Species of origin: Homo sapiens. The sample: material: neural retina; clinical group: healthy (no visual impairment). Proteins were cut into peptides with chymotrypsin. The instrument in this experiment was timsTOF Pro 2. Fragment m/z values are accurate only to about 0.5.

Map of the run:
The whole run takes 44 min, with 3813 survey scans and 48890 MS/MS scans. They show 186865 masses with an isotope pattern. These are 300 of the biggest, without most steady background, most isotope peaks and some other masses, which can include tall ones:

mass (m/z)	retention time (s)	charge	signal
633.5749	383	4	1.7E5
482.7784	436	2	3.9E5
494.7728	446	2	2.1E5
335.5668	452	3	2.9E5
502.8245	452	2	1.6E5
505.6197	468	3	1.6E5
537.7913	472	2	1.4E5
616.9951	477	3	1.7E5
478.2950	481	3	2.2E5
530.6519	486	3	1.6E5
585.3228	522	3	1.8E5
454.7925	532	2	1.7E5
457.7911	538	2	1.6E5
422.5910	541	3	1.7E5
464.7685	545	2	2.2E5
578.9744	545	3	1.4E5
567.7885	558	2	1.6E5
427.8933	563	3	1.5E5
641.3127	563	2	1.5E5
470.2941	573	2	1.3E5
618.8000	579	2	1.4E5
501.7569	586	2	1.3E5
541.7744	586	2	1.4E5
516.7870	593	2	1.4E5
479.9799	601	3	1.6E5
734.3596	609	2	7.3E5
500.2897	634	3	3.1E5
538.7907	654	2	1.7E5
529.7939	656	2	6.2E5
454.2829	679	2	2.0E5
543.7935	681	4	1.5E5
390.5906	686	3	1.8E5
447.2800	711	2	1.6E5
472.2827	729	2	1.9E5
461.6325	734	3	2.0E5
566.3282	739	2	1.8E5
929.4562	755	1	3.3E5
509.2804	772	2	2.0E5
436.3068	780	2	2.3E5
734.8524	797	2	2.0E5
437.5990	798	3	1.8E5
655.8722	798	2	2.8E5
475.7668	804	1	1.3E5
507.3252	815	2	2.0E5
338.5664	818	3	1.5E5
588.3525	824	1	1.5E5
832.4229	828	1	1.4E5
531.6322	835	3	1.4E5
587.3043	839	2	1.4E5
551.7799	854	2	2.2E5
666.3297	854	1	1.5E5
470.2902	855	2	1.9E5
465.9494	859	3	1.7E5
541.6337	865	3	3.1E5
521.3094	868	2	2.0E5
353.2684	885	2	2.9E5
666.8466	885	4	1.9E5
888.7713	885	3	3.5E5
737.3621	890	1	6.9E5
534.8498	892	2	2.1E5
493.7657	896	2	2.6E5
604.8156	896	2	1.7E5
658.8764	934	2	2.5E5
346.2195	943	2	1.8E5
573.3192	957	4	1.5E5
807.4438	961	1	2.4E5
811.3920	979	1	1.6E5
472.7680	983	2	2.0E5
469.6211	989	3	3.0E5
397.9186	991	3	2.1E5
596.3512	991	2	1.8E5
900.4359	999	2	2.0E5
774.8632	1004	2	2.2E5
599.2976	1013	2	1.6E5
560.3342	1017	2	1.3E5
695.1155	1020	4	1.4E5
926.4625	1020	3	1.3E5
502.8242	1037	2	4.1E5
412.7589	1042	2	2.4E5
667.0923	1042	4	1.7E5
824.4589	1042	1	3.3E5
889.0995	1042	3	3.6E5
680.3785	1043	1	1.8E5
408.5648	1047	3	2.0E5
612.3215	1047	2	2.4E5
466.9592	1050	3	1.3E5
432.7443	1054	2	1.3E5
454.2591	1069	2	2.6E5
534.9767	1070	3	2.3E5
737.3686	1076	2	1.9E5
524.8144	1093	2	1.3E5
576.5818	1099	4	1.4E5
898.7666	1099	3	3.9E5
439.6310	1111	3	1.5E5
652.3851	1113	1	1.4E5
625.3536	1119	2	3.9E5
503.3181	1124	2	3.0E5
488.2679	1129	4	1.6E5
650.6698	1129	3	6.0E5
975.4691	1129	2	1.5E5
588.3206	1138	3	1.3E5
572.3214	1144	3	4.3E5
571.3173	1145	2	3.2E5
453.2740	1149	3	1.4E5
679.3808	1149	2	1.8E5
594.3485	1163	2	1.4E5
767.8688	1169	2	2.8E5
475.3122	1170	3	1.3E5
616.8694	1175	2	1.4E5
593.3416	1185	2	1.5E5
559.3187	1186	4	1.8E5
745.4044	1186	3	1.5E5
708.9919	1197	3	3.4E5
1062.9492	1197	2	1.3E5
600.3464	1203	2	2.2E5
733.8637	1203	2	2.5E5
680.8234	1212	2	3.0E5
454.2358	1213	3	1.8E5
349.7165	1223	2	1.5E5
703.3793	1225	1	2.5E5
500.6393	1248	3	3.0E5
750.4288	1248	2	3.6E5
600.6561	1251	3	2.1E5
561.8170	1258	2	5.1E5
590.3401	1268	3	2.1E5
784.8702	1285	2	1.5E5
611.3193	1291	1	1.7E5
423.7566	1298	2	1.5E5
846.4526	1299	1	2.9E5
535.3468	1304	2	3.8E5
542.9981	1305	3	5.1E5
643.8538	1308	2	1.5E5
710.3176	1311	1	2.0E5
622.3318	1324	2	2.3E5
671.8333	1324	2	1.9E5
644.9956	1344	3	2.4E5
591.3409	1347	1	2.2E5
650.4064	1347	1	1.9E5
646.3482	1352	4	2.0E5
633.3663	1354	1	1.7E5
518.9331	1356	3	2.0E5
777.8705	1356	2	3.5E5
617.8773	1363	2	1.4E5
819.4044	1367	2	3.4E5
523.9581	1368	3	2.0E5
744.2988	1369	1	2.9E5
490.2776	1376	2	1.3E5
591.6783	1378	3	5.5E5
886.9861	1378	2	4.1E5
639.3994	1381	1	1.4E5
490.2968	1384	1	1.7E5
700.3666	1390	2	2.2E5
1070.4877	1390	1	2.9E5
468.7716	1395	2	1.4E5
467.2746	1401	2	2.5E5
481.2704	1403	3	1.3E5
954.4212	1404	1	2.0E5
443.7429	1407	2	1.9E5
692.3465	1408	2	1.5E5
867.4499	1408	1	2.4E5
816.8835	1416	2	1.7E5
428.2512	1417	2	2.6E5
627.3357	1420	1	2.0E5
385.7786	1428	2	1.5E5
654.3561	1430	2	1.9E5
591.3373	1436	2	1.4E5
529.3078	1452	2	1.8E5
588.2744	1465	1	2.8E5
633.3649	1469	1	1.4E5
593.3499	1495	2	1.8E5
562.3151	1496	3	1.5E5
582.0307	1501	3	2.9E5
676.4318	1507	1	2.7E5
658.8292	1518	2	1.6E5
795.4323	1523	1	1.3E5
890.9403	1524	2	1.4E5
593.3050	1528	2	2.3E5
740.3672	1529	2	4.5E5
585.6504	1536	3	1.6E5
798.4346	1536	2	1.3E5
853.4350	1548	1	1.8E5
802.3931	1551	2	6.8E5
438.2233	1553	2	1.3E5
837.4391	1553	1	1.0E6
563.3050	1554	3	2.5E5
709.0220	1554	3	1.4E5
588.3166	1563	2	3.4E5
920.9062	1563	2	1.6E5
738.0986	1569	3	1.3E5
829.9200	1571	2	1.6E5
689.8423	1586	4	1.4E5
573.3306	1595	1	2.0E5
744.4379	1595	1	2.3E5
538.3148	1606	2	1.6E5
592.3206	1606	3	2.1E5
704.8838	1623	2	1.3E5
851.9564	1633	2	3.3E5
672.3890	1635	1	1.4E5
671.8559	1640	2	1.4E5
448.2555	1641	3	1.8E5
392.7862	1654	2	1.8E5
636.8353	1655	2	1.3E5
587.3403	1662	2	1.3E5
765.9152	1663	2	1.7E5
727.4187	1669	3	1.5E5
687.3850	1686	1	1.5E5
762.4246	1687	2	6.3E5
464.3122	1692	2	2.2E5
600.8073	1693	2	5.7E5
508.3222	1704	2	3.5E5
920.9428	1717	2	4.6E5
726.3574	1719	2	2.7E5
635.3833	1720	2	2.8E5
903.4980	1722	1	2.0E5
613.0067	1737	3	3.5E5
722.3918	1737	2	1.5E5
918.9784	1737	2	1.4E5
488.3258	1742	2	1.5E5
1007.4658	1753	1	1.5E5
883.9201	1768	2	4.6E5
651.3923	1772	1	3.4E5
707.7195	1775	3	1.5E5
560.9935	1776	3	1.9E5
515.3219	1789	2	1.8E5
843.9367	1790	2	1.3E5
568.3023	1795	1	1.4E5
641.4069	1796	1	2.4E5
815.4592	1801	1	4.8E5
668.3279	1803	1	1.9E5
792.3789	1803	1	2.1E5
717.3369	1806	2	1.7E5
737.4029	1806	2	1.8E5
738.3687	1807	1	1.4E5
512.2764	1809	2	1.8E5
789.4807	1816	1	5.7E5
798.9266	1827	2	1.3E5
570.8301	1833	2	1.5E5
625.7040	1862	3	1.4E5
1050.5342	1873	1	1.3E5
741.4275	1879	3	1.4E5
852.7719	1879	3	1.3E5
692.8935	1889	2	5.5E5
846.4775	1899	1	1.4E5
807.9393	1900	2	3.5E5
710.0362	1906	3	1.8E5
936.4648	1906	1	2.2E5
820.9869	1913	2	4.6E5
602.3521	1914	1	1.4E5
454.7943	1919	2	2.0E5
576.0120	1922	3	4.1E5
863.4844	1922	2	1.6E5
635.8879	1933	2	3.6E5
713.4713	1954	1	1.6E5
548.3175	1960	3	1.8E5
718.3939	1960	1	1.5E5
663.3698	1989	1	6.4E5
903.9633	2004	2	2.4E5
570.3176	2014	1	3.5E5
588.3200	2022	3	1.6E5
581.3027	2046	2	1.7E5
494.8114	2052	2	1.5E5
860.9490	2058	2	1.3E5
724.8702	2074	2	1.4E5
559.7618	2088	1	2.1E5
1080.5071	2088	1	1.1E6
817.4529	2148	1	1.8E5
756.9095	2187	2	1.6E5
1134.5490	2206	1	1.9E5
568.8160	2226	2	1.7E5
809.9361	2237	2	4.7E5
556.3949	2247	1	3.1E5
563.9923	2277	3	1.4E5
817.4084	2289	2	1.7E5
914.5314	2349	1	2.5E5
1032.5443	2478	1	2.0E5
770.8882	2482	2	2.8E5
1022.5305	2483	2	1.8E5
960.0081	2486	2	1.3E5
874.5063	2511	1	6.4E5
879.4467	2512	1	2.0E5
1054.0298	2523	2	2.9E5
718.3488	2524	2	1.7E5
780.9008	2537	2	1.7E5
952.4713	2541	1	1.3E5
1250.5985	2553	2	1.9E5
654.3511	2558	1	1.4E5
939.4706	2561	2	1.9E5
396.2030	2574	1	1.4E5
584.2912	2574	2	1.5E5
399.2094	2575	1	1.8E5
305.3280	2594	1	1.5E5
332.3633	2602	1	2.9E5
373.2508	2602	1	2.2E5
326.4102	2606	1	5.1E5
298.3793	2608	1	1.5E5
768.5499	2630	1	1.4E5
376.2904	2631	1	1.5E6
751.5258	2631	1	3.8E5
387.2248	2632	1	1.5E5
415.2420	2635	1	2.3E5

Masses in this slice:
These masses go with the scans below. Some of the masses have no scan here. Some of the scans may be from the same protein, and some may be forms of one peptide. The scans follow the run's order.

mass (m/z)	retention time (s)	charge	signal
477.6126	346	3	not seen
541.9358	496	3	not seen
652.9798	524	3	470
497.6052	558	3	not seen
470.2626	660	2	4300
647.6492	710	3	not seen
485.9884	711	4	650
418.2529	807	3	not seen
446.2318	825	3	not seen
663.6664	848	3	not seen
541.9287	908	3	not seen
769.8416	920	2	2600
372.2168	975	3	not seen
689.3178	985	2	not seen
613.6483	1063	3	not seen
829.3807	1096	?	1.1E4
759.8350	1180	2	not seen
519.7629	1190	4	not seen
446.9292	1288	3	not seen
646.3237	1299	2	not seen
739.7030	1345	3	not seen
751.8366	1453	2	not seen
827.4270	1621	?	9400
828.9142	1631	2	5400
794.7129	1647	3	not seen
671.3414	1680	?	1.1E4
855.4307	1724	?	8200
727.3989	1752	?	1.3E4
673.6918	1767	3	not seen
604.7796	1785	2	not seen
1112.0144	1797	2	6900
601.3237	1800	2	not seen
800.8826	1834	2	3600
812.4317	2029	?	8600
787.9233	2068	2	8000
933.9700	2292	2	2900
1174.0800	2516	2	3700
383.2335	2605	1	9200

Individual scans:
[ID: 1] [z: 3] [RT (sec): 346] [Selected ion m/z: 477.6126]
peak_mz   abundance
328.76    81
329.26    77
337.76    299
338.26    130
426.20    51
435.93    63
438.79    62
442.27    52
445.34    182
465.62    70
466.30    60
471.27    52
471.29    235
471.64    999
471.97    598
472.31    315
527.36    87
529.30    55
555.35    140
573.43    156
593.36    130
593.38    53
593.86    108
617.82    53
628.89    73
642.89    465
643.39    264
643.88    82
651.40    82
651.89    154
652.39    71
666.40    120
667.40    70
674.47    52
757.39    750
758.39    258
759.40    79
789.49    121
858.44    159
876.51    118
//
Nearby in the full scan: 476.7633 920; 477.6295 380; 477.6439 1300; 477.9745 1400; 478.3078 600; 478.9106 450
Fragment annotation: 328.76 (y6-H2O++) | 337.76 (y6++) | 438.79 (y8++) | 445.34 (y4+) | 471.64 (precursor-H2O+++) | 527.36 (a5+) | 555.35 (b5+) | 573.43 (y5+) | 642.89 (b12++) | 666.40 (y12++) | 674.47 (y6+) | 757.39 (b7+) | 758.39 (b7+ isotope) | 789.49 (y7+) | 858.44 (b8+) | 876.51 (y8+)
ID: VERAVSDTKKAVK - high, 99%

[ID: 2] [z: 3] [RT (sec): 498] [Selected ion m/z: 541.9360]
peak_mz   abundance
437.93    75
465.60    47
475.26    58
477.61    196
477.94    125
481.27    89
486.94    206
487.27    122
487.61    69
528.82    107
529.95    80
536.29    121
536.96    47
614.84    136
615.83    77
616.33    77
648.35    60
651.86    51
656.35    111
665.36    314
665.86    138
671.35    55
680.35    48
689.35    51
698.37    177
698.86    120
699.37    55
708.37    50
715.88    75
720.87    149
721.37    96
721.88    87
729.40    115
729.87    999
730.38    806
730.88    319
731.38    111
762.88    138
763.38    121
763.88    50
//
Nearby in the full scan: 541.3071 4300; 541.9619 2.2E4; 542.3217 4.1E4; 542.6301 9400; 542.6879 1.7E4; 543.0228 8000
Fragment annotation: 528.82 (b9++) | 536.29 (precursor-H2O+++) | 614.84 (b11++) | 665.36 (b12++) | 698.37 (y12++) | 729.40 (b6+) | 729.87 (b13++) | 762.88 (y13++)
ID: VESREKQAKGDTEF - high, 99%

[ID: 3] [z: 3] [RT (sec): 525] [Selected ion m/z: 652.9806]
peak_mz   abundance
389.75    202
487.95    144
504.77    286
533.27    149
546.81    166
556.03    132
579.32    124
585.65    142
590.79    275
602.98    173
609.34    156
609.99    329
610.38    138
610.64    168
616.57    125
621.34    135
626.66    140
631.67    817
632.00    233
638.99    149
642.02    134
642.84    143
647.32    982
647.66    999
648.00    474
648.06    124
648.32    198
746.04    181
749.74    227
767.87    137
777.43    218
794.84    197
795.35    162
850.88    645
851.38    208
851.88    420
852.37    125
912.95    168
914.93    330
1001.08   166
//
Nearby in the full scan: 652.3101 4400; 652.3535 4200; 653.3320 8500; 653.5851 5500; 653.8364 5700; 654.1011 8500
Fragment annotation: 504.77 (y8++) | 533.27 (b4+) | 631.67 (y5+) | 647.32 (precursor-H2O+++) | 648.00 (y11++) | 777.43 (b6+) | 850.88 (y14++) | 912.95 (b15++) | 914.93 (y15++)
ID: KKIYEDGDDDM(ox)KRTIN - high, 99%

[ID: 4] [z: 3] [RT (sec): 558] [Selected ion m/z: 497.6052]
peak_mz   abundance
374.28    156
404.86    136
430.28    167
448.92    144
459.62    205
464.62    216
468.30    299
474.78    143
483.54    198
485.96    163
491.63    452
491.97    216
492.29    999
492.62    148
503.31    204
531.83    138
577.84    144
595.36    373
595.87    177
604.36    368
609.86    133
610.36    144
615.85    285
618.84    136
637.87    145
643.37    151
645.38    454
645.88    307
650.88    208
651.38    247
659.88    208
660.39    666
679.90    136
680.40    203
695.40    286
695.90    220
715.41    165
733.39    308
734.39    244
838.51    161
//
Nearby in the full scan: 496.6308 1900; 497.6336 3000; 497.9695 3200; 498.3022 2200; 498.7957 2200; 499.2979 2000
Fragment annotation: 374.28 (y3+) | 430.28 (b4+) | 485.96 (b9-H2O++) | 491.63 (precursor-H2O+++) | 503.31 (y4+) | 595.36 (y10++) | 604.36 (y5+) | 615.85 (b11++) | 645.38 (b6+) | 659.88 (y11++) | 679.90 (b12++) | 695.40 (y12++) | 733.39 (y6+)
ID: TAEKSKIETEIKN - high, 99%

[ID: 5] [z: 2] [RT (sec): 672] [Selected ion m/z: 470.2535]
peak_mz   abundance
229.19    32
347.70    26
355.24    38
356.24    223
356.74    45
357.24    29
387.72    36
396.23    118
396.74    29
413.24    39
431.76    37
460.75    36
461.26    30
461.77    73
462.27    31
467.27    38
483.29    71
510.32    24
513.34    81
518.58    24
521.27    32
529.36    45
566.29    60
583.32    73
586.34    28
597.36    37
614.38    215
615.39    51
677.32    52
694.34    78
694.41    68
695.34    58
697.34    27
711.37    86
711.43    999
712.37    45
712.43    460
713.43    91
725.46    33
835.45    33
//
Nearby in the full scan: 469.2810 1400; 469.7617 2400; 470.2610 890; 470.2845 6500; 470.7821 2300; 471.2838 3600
Fragment annotation: 356.24 (y6++ or b6++) | 357.24 (y3+) | 413.24 (y7++) | 461.26 (precursor-H2O++) | 513.34 (y4+) | 566.29 (b5-NH3+) | 583.32 (b5+) | 597.36 (y5-NH3+) | 614.38 (y5+) | 615.39 (y5+ isotope) | 711.43 (y6+) | 712.37 (y6+ isotope)
ID: NNPTRQPL - high, 99%

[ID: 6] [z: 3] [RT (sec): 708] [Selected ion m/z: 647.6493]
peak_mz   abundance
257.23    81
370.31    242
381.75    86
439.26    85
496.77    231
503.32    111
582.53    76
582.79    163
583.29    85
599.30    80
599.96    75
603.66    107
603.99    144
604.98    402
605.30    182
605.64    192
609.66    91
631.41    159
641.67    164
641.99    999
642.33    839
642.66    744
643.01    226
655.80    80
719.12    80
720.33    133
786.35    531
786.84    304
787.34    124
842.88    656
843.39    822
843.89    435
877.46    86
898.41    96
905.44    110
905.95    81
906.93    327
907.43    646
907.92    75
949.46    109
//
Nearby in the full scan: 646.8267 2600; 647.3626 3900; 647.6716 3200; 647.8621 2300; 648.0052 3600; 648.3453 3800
Compared with scan 3, this peptide measures about 15.99 Da lighter. Recurring here: scan 3's y5+. Moved by the same mass, divided by the ion's charge: scan 3's b15++ to 905.44, y8++ to 496.77, y14++ to 842.88, y15++ to 906.93.
Fragment annotation: 257.23 (b2+) | 370.31 (b3+) | 381.75 (y6++) | 439.26 (y7++) | 496.77 (y8++) | 503.32 (y4+) | 582.79 (y10++) | 603.99 (b15+++) | 604.98 (y15+++) | 631.41 (y5+) | 641.99 (precursor-H2O+++) | 655.80 (b11++) | 786.35 (y13++) | 842.88 (y14++) | 877.46 (y7+) | 905.44 (b15++) | 906.93 (y15++) | 949.46 (b8+)
ID: KKIYEDGDDDMKRTIN - high, 99%

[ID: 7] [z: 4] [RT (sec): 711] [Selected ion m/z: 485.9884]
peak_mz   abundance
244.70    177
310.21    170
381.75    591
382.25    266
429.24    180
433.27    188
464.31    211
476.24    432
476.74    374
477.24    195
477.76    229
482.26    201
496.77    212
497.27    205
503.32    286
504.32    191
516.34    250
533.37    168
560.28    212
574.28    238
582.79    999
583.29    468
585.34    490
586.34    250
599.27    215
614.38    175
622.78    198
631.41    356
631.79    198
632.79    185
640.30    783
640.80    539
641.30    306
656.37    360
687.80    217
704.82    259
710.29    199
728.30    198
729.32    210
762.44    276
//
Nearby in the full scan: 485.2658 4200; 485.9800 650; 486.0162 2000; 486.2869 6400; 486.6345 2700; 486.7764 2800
Same neutral mass as scan 6, in a different charge state and at about the same time. Recurring here: that scan's y4+, y5+, y6++, y8++ and y10++.
Fragment annotation: 381.75 (y6++) | 496.77 (y8++) | 503.32 (y4+) | 516.34 (b4-NH3+) | 533.37 (b4+) | 582.79 (y10++) | 614.38 (y5-NH3+) | 631.41 (y5+) | 640.30 (y11++) | 704.82 (y12++) | 762.44 (y6+)
ID: KKIYEDGDDDMKRTIN - fairly high, 90%

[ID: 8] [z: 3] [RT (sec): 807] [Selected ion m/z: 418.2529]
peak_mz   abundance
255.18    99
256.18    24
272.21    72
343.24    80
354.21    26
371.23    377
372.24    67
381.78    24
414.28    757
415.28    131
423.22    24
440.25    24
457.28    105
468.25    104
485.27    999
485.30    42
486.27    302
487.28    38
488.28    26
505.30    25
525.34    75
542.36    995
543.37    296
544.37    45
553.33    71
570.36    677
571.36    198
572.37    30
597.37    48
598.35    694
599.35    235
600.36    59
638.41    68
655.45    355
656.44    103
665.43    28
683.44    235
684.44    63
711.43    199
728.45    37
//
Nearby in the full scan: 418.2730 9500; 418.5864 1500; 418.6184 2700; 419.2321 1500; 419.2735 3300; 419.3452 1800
Fragment annotation: 255.18 (y2-NH3+) | 272.21 (y2+) | 343.24 (y3+) | 354.21 (b3-NH3+) | 371.23 (b3+) | 372.24 (b3+ isotope) | 414.28 (y4+) | 415.28 (y4+ isotope) | 457.28 (a4+) | 468.25 (b4-NH3+) | 485.27 (b4+) | 525.34 (y5-NH3+) | 542.36 (y5+) | 543.37 (y5+ isotope) | 598.35 (b5+) | 599.35 (b5+ isotope) | 638.41 (y6-NH3+) | 655.45 (y6+) | 656.44 (y6+ isotope) | 711.43 (b6+)
ID: RVDNIIKAAPR - high, 99%

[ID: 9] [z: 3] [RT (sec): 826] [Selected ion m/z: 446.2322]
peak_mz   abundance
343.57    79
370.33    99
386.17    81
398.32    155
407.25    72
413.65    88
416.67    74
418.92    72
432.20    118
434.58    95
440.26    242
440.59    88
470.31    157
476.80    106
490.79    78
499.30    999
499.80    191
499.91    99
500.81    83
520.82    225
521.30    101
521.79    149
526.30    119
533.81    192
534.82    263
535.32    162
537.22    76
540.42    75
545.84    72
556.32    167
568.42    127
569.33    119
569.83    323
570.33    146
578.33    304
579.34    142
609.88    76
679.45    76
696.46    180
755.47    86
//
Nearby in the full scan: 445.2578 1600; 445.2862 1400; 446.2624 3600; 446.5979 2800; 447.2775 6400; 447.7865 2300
Fragment annotation: 370.33 (a3+) | 398.32 (b3+) | 440.59 (precursor-H2O+++) | 499.30 (b9++) | 534.82 (b10++) | 540.42 (a5+) | 568.42 (b5+) | 578.33 (b11++) | 679.45 (b6-NH3+) | 696.46 (b6+)
ID: RKILGQEGDASY - high, 99%

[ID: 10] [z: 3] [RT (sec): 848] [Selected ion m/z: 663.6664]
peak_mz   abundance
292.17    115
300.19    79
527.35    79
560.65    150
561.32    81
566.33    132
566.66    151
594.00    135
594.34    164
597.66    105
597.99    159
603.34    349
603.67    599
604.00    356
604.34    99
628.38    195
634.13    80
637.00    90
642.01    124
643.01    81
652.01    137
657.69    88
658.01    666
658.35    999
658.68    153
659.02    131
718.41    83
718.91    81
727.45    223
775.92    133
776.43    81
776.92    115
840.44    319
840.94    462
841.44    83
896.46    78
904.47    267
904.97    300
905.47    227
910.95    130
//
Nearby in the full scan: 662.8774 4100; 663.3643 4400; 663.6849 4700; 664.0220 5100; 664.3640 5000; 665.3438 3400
Fragment annotation: 292.17 (y2-H2O+) | 300.19 (b3+) | 527.35 (b5+) | 604.00 (b11++) | 628.38 (b6+) | 658.01 (precursor-H2O+++) | 718.41 (b13++) | 727.45 (b7+) | 775.92 (b14++) | 840.44 (b8+ or b15++) | 904.47 (b16++)
ID: VAEKVTVITKHNDDEQY - high, 99%

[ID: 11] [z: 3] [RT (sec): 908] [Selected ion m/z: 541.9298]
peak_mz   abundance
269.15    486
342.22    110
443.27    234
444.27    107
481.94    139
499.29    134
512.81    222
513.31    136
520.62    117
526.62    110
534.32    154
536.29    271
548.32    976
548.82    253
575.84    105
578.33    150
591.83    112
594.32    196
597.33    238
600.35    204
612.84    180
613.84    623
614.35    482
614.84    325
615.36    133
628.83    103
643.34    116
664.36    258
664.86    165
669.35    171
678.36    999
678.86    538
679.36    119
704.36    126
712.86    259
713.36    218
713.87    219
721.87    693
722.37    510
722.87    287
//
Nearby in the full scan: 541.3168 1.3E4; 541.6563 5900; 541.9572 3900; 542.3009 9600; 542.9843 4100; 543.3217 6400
Fragment annotation: 269.15 (y2+) | 342.22 (b3+) | 443.27 (b4+) | 512.81 (b10++) | 536.29 (precursor-H2O+++) | 548.32 (b11++) | 597.33 (b6+) | 600.35 (y5+) | 613.84 (b12++) | 678.36 (b13++) | 721.87 (b14++)
ID: ANRTPGKEAVAMESY - high, 99%

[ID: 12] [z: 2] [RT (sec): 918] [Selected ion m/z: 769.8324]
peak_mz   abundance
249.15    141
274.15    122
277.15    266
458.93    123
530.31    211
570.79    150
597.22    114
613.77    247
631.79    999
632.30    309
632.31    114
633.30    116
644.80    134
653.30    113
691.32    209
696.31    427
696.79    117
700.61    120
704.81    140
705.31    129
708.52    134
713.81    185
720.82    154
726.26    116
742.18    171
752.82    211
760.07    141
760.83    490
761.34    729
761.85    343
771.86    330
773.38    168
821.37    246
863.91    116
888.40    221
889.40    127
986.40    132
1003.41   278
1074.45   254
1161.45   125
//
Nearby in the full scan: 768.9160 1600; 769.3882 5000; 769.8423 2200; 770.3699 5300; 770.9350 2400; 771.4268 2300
Fragment annotation: 249.15 (a2+) | 277.15 (b2+) | 530.31 (y4+) | 631.79 (y11++) | 696.31 (y12++) | 760.83 (precursor-H2O++) | 773.38 (y6+) | 888.40 (y7+) | 889.40 (y7+ isotope) | 986.40 (y8-NH3+) | 1003.41 (y8+) | 1074.45 (y9+) | 1161.45 (y10+)
ID: FETSADDNEHARF - fairly high, 90%

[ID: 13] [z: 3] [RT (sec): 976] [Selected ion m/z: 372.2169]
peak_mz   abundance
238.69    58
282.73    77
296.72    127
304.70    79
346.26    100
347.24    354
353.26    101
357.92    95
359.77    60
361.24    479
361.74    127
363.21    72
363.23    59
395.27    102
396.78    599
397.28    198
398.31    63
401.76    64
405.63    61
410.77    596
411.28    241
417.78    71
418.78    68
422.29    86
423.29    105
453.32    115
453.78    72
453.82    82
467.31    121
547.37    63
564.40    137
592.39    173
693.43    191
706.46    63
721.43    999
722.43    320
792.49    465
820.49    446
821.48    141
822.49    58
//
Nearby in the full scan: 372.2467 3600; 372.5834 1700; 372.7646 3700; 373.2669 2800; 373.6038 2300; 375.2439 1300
Fragment annotation: 296.72 (b5++) | 361.24 (b6++) | 401.76 (b7-H2O++) | 410.77 (b7++) | 422.29 (b3+) | 467.31 (b8++) | 592.39 (b5+) | 693.43 (y6+) | 721.43 (b6+) | 722.43 (b6+ isotope) | 820.49 (b7+) | 821.48 (b7+ isotope)
ID: RKHGLEVIY - high, 99%

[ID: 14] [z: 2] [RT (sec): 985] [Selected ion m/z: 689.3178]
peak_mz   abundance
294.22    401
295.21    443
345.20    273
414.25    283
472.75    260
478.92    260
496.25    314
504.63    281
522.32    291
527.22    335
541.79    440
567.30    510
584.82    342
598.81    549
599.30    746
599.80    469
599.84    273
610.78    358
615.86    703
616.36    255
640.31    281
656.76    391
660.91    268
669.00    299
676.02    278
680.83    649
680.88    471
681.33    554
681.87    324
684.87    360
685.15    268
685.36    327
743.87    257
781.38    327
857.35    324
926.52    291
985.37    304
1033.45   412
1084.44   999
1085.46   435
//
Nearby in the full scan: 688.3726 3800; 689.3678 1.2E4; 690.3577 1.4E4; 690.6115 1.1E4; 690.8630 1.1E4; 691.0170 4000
Fragment annotation: 294.22 (y2+) | 345.20 (b4+) | 522.32 (y4+) | 781.38 (y7+) | 985.37 (b10+) | 1033.45 (y9+) | 1084.44 (b11+) | 1085.46 (b11+ isotope)
ID: SSAVDHGSDEVKF - fairly high, 90%

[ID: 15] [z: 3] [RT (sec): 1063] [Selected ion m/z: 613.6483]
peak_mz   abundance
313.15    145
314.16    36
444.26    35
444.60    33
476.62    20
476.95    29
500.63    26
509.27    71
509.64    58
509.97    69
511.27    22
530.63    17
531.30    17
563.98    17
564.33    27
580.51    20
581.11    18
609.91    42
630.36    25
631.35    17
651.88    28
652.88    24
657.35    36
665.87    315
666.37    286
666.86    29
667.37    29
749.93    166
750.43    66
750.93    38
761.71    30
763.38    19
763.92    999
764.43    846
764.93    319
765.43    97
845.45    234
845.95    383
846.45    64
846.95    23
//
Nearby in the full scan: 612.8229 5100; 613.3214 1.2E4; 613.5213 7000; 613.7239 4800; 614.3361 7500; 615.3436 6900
Fragment annotation: 313.15 (y2+) | 509.27 (y4+) | 630.36 (b12++) | 665.87 (b13++) | 763.92 (b15++) | 845.45 (b16++)
ID: RKGNYAERVGAGAPVYM - fairly high, 90%

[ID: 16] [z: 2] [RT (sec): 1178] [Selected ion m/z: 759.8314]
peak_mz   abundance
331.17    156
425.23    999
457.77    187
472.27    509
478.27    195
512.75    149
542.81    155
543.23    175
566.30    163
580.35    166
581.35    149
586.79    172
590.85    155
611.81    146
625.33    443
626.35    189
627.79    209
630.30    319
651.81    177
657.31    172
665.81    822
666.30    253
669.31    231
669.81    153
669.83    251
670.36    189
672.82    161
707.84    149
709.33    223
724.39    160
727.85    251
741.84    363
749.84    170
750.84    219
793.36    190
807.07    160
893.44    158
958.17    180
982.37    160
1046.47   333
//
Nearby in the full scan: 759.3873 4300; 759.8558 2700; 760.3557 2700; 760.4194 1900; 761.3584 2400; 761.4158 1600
Fragment annotation: 425.23 (y3+) | 586.79 (y10++) | 625.33 (y5+) | 626.35 (y5+ isotope) | 630.30 (y11++ or b7-H2O+) | 665.81 (y12++) | 709.33 (y13++) | 724.39 (y6+) | 750.84 (precursor-H2O++) | 982.37 (y8-H2O+)
ID: TSASGDEM(ox)VSLKDY - high, 99%

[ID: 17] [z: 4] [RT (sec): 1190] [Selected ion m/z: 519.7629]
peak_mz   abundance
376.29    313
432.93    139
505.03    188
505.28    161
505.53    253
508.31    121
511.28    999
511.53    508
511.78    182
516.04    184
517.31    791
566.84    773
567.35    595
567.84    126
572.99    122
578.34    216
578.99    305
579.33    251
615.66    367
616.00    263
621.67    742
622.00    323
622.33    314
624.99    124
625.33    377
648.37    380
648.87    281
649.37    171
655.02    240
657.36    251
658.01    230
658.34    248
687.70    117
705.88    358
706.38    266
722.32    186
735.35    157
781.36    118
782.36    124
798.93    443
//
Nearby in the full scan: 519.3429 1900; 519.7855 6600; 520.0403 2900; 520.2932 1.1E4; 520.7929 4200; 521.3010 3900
Fragment annotation: 376.29 (y3+) | 517.31 (y9++) | 566.84 (y10++) | 578.34 (y5+) | 578.99 (y15+++) | 622.00 (y16+++) | 648.37 (y11++) | 705.88 (y12++) | 781.36 (b7+) | 798.93 (y14++)
ID: NVEHSVDYVERAVSDTKK - high, 99%

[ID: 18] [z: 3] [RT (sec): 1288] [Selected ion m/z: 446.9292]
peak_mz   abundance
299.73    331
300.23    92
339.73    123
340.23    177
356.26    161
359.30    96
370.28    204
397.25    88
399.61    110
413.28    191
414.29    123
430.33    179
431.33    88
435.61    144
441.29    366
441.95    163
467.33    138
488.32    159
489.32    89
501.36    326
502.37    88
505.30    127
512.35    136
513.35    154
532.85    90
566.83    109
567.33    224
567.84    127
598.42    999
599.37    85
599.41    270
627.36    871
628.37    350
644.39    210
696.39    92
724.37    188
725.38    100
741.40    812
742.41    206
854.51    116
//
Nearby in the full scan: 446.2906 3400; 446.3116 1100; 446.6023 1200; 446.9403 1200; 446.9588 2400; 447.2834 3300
Fragment annotation: 299.73 (y6++) | 356.26 (b3+) | 359.30 (y3+) | 413.28 (b4+) | 430.33 (y4+) | 441.29 (precursor-H2O+++) | 501.36 (y5+) | 502.37 (y5+ isotope) | 512.35 (b5+) | 598.42 (y6+) | 599.37 (y6+ isotope) | 627.36 (b6+) | 628.37 (b6+ isotope) | 741.40 (b7+) | 742.41 (b7+ isotope)
ID: KNIGVDNPAAKVL - high, 99%

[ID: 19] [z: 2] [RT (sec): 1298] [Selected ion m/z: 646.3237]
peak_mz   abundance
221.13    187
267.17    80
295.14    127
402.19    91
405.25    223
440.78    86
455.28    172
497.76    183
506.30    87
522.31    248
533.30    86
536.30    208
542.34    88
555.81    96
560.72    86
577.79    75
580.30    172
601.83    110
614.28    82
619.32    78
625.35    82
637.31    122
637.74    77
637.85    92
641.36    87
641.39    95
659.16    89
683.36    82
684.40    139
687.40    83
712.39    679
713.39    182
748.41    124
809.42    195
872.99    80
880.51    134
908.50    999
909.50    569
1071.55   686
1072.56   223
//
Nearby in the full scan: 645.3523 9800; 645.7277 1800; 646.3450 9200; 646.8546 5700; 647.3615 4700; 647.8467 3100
Fragment annotation: 221.13 (y2+) | 405.25 (b9++) | 536.30 (b11++) | 580.30 (y5+) | 601.83 (b12++ or y12-H2O++) | 637.31 (precursor-H2O++) | 641.39 (b7+) | 684.40 (a8+) | 712.39 (b8+) | 713.39 (b8+ isotope) | 809.42 (b9+) | 880.51 (a10+) | 908.50 (b10+) | 909.50 (b10+ isotope) | 1071.55 (b11+) | 1072.56 (b11+ isotope)
ID: AERVGAGAPVYMA - high, 99%

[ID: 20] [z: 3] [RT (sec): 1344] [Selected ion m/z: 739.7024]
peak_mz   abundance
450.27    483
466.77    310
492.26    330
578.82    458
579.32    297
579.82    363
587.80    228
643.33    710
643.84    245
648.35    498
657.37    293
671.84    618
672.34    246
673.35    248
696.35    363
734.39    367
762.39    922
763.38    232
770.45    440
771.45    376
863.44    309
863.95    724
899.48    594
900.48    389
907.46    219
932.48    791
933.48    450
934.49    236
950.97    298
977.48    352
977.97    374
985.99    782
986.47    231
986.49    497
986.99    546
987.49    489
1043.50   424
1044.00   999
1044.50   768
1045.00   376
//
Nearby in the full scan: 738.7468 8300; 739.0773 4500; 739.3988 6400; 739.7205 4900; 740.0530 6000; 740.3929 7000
Fragment annotation: 450.27 (b8++) | 492.26 (y5+) | 578.82 (b10++) | 643.33 (b11++) | 648.35 (y6+) | 657.37 (b6+) | 671.84 (b12++) | 762.39 (y7+) | 763.38 (y7+ isotope) | 770.45 (b7+) | 863.44 (b15++) | 899.48 (b8+) | 900.48 (b8+ isotope) | 932.48 (y9+) | 933.48 (y9+ isotope) | 950.97 (b17++) | 985.99 (b18++) | 1044.00 (b19++)
ID: KAIEQSIEQEEGLNRSSADL - high, 99%

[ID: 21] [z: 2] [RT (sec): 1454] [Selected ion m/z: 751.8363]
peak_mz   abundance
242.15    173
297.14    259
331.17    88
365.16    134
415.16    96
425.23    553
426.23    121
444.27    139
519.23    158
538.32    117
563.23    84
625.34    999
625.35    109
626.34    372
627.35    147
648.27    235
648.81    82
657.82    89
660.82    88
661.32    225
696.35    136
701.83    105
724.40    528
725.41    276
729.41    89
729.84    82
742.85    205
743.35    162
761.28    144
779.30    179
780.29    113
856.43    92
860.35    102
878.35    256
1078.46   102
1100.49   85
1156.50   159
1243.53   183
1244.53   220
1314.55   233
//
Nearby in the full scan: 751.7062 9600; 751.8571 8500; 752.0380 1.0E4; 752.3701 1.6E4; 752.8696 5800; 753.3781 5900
Compared with scan 16, this peptide measures about 15.99 Da lighter. The peaks in common include that scan's y3+, y5+ and y6+. Shifted by that mass, divided by the ion's charge: that scan's y12++ to 657.82.
Fragment annotation: 242.15 (b3-H2O+) | 297.14 (y2+) | 425.23 (y3+) | 426.23 (y3+ isotope) | 519.23 (b6+) | 538.32 (y4+) | 625.34 (y5+) | 648.27 (b7+) | 648.81 (y12-H2O++) | 657.82 (y12++) | 661.32 (b13++) | 724.40 (y6+) | 725.41 (y6+ isotope) | 742.85 (precursor-H2O++) | 761.28 (b8-H2O+) | 779.30 (b8+) | 780.29 (b8+ isotope) | 860.35 (b9-H2O+) | 878.35 (b9+) | 1078.46 (b11+) | 1156.50 (y10+) | 1243.53 (y11+) | 1314.55 (y12+)
ID: TSASGDEMVSLKDY - high, 99%

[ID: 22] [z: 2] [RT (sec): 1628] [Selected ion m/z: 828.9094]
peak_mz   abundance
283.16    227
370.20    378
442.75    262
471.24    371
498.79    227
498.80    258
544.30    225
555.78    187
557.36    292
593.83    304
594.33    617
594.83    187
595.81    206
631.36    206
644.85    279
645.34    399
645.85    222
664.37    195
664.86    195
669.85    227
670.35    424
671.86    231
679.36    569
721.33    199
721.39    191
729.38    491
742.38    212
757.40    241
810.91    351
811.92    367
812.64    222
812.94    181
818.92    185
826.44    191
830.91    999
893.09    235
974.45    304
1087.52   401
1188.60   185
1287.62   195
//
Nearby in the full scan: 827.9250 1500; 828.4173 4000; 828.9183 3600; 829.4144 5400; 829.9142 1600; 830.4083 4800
Fragment annotation: 283.16 (y2+) | 370.20 (y3+) | 471.24 (y4+) | 544.30 (b9++) | 557.36 (b5+) | 593.83 (b10++) | 974.45 (b8+) | 1087.52 (b9+) | 1287.62 (b11+)
ID: RLVTSPC(cam)C(cam)IVTSTY - fairly high, 90%

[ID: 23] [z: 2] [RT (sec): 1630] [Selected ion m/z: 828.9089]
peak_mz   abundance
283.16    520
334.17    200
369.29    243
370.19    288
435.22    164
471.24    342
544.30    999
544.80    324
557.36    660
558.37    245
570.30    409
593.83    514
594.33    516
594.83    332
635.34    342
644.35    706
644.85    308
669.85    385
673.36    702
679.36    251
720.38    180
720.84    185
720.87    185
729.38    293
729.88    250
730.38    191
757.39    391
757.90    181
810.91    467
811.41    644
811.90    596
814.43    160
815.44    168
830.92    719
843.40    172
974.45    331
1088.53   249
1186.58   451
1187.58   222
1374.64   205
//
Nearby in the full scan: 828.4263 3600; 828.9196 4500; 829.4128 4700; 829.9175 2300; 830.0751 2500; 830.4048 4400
Same precursor as scan 22 and at about the same time. Recurring here: scan 22's b5+, b8+, b9++, b10++, y2+, y3+ and y4+.
Fragment annotation: 283.16 (y2+) | 369.29 (b3+) | 370.19 (y3+) | 471.24 (y4+) | 544.30 (b9++) | 557.36 (b5+) | 558.37 (b5+ isotope) | 570.30 (y5+) | 593.83 (b10++) | 644.35 (b11++) | 814.43 (b7+) | 843.40 (y7+) | 974.45 (b8+) | 1186.58 (b10+) | 1374.64 (b12+)
ID: RLVTSPC(cam)C(cam)IVTSTY - high, 99%

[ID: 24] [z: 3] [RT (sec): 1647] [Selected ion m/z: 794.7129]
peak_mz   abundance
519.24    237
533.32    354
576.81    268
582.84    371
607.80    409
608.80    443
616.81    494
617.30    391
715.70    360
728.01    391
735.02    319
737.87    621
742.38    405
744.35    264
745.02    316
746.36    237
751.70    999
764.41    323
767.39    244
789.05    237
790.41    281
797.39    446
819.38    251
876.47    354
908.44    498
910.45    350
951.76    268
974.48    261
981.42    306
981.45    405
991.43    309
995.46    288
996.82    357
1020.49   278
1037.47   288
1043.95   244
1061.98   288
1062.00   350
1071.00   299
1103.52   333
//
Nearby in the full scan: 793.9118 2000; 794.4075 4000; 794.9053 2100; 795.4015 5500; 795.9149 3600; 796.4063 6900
Fragment annotation: 519.24 (y9++) | 533.32 (y5+) | 616.81 (b11++) | 737.87 (b13++) | 789.05 (precursor-H2O+++) | 908.44 (y8+) | 974.48 (b9+) | 991.43 (y17++) | 1037.47 (y9+) | 1062.00 (b19++) | 1071.00 (y19++) | 1103.52 (b10+)
ID: EITGRTTTNEELEDM(ox)LESGKL - fairly high, 90%

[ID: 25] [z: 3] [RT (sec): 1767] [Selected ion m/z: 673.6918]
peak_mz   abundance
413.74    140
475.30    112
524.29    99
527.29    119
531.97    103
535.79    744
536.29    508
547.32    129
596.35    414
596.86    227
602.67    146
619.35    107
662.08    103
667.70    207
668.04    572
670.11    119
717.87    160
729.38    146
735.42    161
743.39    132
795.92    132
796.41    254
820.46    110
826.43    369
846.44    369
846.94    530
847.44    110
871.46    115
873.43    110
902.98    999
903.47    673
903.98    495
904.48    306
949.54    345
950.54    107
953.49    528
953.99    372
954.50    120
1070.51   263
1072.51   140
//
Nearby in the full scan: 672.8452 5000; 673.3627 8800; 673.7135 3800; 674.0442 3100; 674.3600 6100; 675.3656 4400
Fragment annotation: 475.30 (b9++) | 524.29 (b10++) | 535.79 (y9++) | 602.67 (y16+++) | 668.04 (precursor-H2O+++) | 717.87 (y12++) | 743.39 (y6+) | 795.92 (y14++) | 846.44 (y15++) | 902.98 (y16++) | 949.54 (b9+) | 950.54 (b9+ isotope) | 953.49 (y17++) | 1070.51 (y9+)
ID: ITLTGVHQVPTENVQVHF - fairly high, 90%

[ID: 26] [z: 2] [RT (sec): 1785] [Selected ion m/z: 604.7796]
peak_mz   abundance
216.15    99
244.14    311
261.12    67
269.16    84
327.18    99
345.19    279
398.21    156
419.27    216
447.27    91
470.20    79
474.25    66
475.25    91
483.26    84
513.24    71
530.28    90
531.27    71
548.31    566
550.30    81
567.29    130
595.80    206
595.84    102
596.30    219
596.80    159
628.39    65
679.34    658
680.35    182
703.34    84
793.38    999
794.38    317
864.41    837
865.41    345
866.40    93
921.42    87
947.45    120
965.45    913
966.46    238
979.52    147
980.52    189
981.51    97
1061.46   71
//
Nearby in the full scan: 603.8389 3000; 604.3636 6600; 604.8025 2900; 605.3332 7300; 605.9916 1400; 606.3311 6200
Fragment annotation: 216.15 (a2+) | 244.14 (b2+) | 327.18 (b3-H2O+) | 345.19 (b3+) | 398.21 (b4-H2O+) | 419.27 (y3+) | 483.26 (y8++) | 513.24 (b5-NH3+) | 530.28 (b5+) | 548.31 (y4+) | 567.29 (y9-H2O++) | 595.80 (precursor-H2O++) | 679.34 (y5+) | 680.35 (y5+ isotope) | 793.38 (y6+) | 794.38 (y6+ isotope) | 864.41 (y7+) | 865.41 (y7+ isotope) | 947.45 (y8-H2O+) | 965.45 (y8+) | 966.46 (y8+ isotope)
ID: GWTANMERIM - high, 99%

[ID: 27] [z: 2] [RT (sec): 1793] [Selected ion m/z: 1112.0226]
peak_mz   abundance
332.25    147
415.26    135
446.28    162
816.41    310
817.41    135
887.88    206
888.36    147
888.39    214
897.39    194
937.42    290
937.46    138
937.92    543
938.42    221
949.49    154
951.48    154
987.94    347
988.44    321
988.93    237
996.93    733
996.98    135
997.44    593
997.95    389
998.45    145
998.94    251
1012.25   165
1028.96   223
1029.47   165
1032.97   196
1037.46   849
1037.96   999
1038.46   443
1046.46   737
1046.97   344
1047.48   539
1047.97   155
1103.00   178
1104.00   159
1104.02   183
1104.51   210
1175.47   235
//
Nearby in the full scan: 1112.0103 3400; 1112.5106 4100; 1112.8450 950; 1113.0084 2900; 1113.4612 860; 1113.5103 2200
Fragment annotation: 332.25 (y3+) | 415.26 (b4-H2O+) | 816.41 (b7+) | 817.41 (b7+ isotope) | 949.49 (y10+) | 996.93 (b19++) | 1029.47 (b9-NH3+) | 1046.46 (b9+) | 1103.00 (precursor-H2O++) | 1175.47 (b10+)
ID: VDMSRVQDDEVGDGTTSVTVL - fairly high, 90%

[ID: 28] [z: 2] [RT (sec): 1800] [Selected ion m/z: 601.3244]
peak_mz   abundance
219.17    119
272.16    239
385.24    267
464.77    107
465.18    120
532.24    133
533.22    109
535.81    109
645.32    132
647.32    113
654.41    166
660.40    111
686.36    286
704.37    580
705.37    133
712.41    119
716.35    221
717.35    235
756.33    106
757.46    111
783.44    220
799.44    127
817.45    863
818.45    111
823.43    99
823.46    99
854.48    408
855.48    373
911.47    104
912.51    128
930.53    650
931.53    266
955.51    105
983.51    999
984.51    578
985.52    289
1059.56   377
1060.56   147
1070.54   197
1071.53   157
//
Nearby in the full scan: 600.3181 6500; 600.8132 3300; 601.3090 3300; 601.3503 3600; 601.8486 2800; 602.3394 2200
Fragment annotation: 219.17 (y2+) | 272.16 (b3+) | 385.24 (b4+) | 535.81 (b10++) | 654.41 (b6+) | 686.36 (y6-H2O+) | 704.37 (y6+) | 705.37 (y6+ isotope) | 783.44 (b7+) | 799.44 (y7-H2O+) | 817.45 (y7+) | 818.45 (y7+ isotope) | 854.48 (b8+) | 912.51 (y8-H2O+) | 930.53 (y8+) | 931.53 (y8+ isotope) | 955.51 (a9+) | 983.51 (b9+) | 984.51 (b9+ isotope) | 1059.56 (y9+) | 1060.56 (y9+ isotope) | 1070.54 (b10+) | 1071.53 (b10+ isotope)
ID: AAELLREAESL - high, 99%

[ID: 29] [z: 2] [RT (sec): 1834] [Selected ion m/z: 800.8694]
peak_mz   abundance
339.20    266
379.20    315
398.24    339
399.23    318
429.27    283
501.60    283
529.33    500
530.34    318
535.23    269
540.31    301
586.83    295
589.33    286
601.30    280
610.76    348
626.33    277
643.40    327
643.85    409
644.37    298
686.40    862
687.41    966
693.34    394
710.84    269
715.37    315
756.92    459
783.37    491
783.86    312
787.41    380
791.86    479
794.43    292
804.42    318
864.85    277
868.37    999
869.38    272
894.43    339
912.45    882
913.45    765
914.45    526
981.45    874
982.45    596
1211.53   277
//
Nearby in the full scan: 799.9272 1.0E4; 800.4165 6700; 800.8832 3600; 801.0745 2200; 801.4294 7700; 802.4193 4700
Fragment annotation: 535.23 (y4-H2O+) | 715.37 (b6-H2O+) | 791.86 (precursor-H2O++) | 804.42 (b7+) | 868.37 (y7+) | 869.38 (y7+ isotope) | 981.45 (y8+) | 982.45 (y8+ isotope) | 1211.53 (y10+)
ID: ELFTELAEDKENY - fairly high, 90%

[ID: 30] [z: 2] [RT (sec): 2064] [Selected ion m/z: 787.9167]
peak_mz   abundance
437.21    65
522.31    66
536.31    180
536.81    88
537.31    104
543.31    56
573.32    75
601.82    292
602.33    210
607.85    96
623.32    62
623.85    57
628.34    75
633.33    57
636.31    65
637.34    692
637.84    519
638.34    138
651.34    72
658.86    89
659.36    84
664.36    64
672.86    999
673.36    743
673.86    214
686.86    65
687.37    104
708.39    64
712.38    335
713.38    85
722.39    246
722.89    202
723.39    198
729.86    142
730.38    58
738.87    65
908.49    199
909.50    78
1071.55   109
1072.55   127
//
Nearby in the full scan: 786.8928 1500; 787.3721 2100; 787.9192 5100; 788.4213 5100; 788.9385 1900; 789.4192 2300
Against scan 19, the neutral mass is about 283.19 Da heavier. Shared peaks include scan 19's b8+, b10+, b11+ and b11++.
Fragment annotation: 536.31 (b11++) | 601.82 (b12++) | 623.32 (b7-H2O+) | 637.34 (b13++) | 672.86 (b14++) | 712.38 (b8+) | 713.38 (b8+ isotope) | 722.39 (b15++) | 908.49 (b10+) | 909.50 (b10+ isotope) | 1071.55 (b11+)
ID: AERVGAGAPVYMAAVL - fairly high, 90%

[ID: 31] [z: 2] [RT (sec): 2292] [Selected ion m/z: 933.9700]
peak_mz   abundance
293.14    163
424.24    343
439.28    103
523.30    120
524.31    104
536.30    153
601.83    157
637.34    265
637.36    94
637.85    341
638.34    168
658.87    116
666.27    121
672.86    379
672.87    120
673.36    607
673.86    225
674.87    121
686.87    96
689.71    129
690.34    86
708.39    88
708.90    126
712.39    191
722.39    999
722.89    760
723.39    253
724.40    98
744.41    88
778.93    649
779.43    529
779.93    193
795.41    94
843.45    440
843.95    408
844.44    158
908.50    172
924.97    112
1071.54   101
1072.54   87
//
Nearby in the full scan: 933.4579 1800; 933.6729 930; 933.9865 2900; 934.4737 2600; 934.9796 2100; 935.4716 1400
Against scan 30, this peptide measures about 292.11 Da heavier. The peaks in common include scan 30's b8+, b10+, b11+, b11++, b12++, b13++, b14++ and b15++.
Fragment annotation: 293.14 (y2-H2O+) | 424.24 (y3+) | 439.28 (b4-NH3+) | 523.30 (y4+) | 536.30 (b11++) | 601.83 (b12++) | 637.34 (b13++) | 672.86 (b14++) | 712.39 (b8+) | 722.39 (b15++) | 778.93 (b16++) | 843.45 (b17++) | 908.50 (b10+) | 924.97 (precursor-H2O++) | 1071.54 (b11+) | 1072.54 (b11+ isotope)
ID: AERVGAGAPVYMAAVLEY - high, 99%

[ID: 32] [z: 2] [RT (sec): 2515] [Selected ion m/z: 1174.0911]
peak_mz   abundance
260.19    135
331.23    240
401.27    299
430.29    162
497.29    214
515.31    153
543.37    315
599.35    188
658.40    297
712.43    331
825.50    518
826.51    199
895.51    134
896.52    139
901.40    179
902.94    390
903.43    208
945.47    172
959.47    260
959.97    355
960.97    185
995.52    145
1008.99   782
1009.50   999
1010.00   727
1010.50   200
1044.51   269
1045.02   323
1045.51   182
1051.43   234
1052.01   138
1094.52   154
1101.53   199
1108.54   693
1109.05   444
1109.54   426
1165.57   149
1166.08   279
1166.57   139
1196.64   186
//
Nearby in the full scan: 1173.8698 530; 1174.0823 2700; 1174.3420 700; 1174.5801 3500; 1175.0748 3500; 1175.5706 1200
Fragment annotation: 260.19 (y2+ or a2+) | 331.23 (y3+) | 401.27 (b3+) | 430.29 (y4+) | 543.37 (y5+) | 599.35 (b5+) | 658.40 (y6+) | 712.43 (b6+) | 825.50 (b7+) | 826.51 (b7+ isotope) | 896.52 (b8+) | 902.94 (b17++) | 959.97 (b18++) | 1009.50 (b19++) | 1045.02 (b20++) | 1094.52 (y10+) | 1109.05 (b21++) | 1166.08 (precursor-NH3++) | 1196.64 (b11+)
ID: RMLPTIIADNAGYDSADLVAQL - fairly high, 90%

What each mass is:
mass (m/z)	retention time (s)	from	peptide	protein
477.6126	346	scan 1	VERAVSDTKKAVK	STX1B (or a close relative)
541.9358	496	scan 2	VESREKQAKGDTEF	CACYBP
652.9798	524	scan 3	KKIYEDGDDDM(ox)KRTIN	CACYBP
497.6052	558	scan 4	TAEKSKIETEIKN	CACYBP
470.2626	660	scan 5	NNPTRQPL	ILF2
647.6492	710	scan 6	KKIYEDGDDDMKRTIN	CACYBP
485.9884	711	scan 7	KKIYEDGDDDMKRTIN	CACYBP
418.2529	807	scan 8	RVDNIIKAAPR	CCT2
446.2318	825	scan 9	RKILGQEGDASY	ILF2
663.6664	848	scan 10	VAEKVTVITKHNDDEQY	HSP90AA1 (or a close relative)
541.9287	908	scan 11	ANRTPGKEAVAMESY	CCT2
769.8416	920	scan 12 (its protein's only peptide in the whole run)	FETSADDNEHARF	APLP2 (rests on one peptide)
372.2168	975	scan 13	RKHGLEVIY	HSP90AA1
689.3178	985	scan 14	SSAVDHGSDEVKF	CCT2
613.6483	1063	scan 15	RKGNYAERVGAGAPVYM	H2AC18 (or a close relative)
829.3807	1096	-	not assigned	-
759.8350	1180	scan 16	TSASGDEM(ox)VSLKDY	HSP90AA1
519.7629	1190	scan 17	NVEHSVDYVERAVSDTKK	STX1B
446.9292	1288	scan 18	KNIGVDNPAAKVL	CCT2
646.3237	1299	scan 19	AERVGAGAPVYMA	H2AC18 (or a close relative)
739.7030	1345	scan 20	KAIEQSIEQEEGLNRSSADL	STX1B
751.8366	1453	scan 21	TSASGDEMVSLKDY	HSP90AA1
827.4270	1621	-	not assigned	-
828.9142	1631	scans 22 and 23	RLVTSPC(cam)C(cam)IVTSTY	HSP90AA1
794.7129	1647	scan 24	EITGRTTTNEELEDM(ox)LESGKL	STX1B
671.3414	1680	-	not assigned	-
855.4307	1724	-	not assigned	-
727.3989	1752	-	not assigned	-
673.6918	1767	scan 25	ITLTGVHQVPTENVQVHF	CACYBP
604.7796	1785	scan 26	GWTANMERIM	HSP90AA1 (or a close relative)
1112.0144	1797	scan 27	VDMSRVQDDEVGDGTTSVTVL	CCT2
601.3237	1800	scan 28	AAELLREAESL	CCT2
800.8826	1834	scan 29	ELFTELAEDKENY	HSP90AA1
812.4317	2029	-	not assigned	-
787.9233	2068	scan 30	AERVGAGAPVYMAAVL	H2AC18 (or a close relative)
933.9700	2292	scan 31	AERVGAGAPVYMAAVLEY	H2AC18 (or a close relative)
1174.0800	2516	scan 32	RMLPTIIADNAGYDSADLVAQL	CCT2
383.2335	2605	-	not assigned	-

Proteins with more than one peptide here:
- Scans 1, 17, 20 and 24: 4 peptides of Syntaxin-1B (STX1B, P61266). These scans cover residues 93-112, 153-173 and 235-255 of its 288 residues. 1 of the peptides could also come from a close relative.
- Scans 2, 3, 4, 6, 7 and 25: 4 peptides of Calcyclin-binding protein (CACYBP, Q9HB71). These scans cover residues 30-42, 91-108, 196-211 and 215-228 of its 228 residues.
- Scans 5 and 9: 2 peptides of Interleukin enhancer-binding factor 2 (ILF2, Q12905). These scans cover residues 255-262 and 327-338 of its 390 residues.
- Scans 8, 11, 14, 18, 27, 28 and 32: 7 peptides of T-complex protein 1 subunit beta (CCT2, P78371). These scans cover residues 72-116, 143-155, 425-439, 444-465 and 516-526 of its 535 residues.
- Scans 10, 13, 16, 21, 22, 23, 26 and 29: 6 peptides of Heat shock protein HSP 90-alpha (HSP90AA1, P07900). These scans cover residues 144-160, 422-434, 467-480, 512-520 and 591-614 of its 732 residues. 2 of the peptides could also come from a close relative.
- Scans 15, 19, 30 and 31: 4 peptides of Histone H2A type 2-A (H2AC18, Q6FI13). These scans cover residues 36-58 of its 130 residues. Each could also come from a close relative.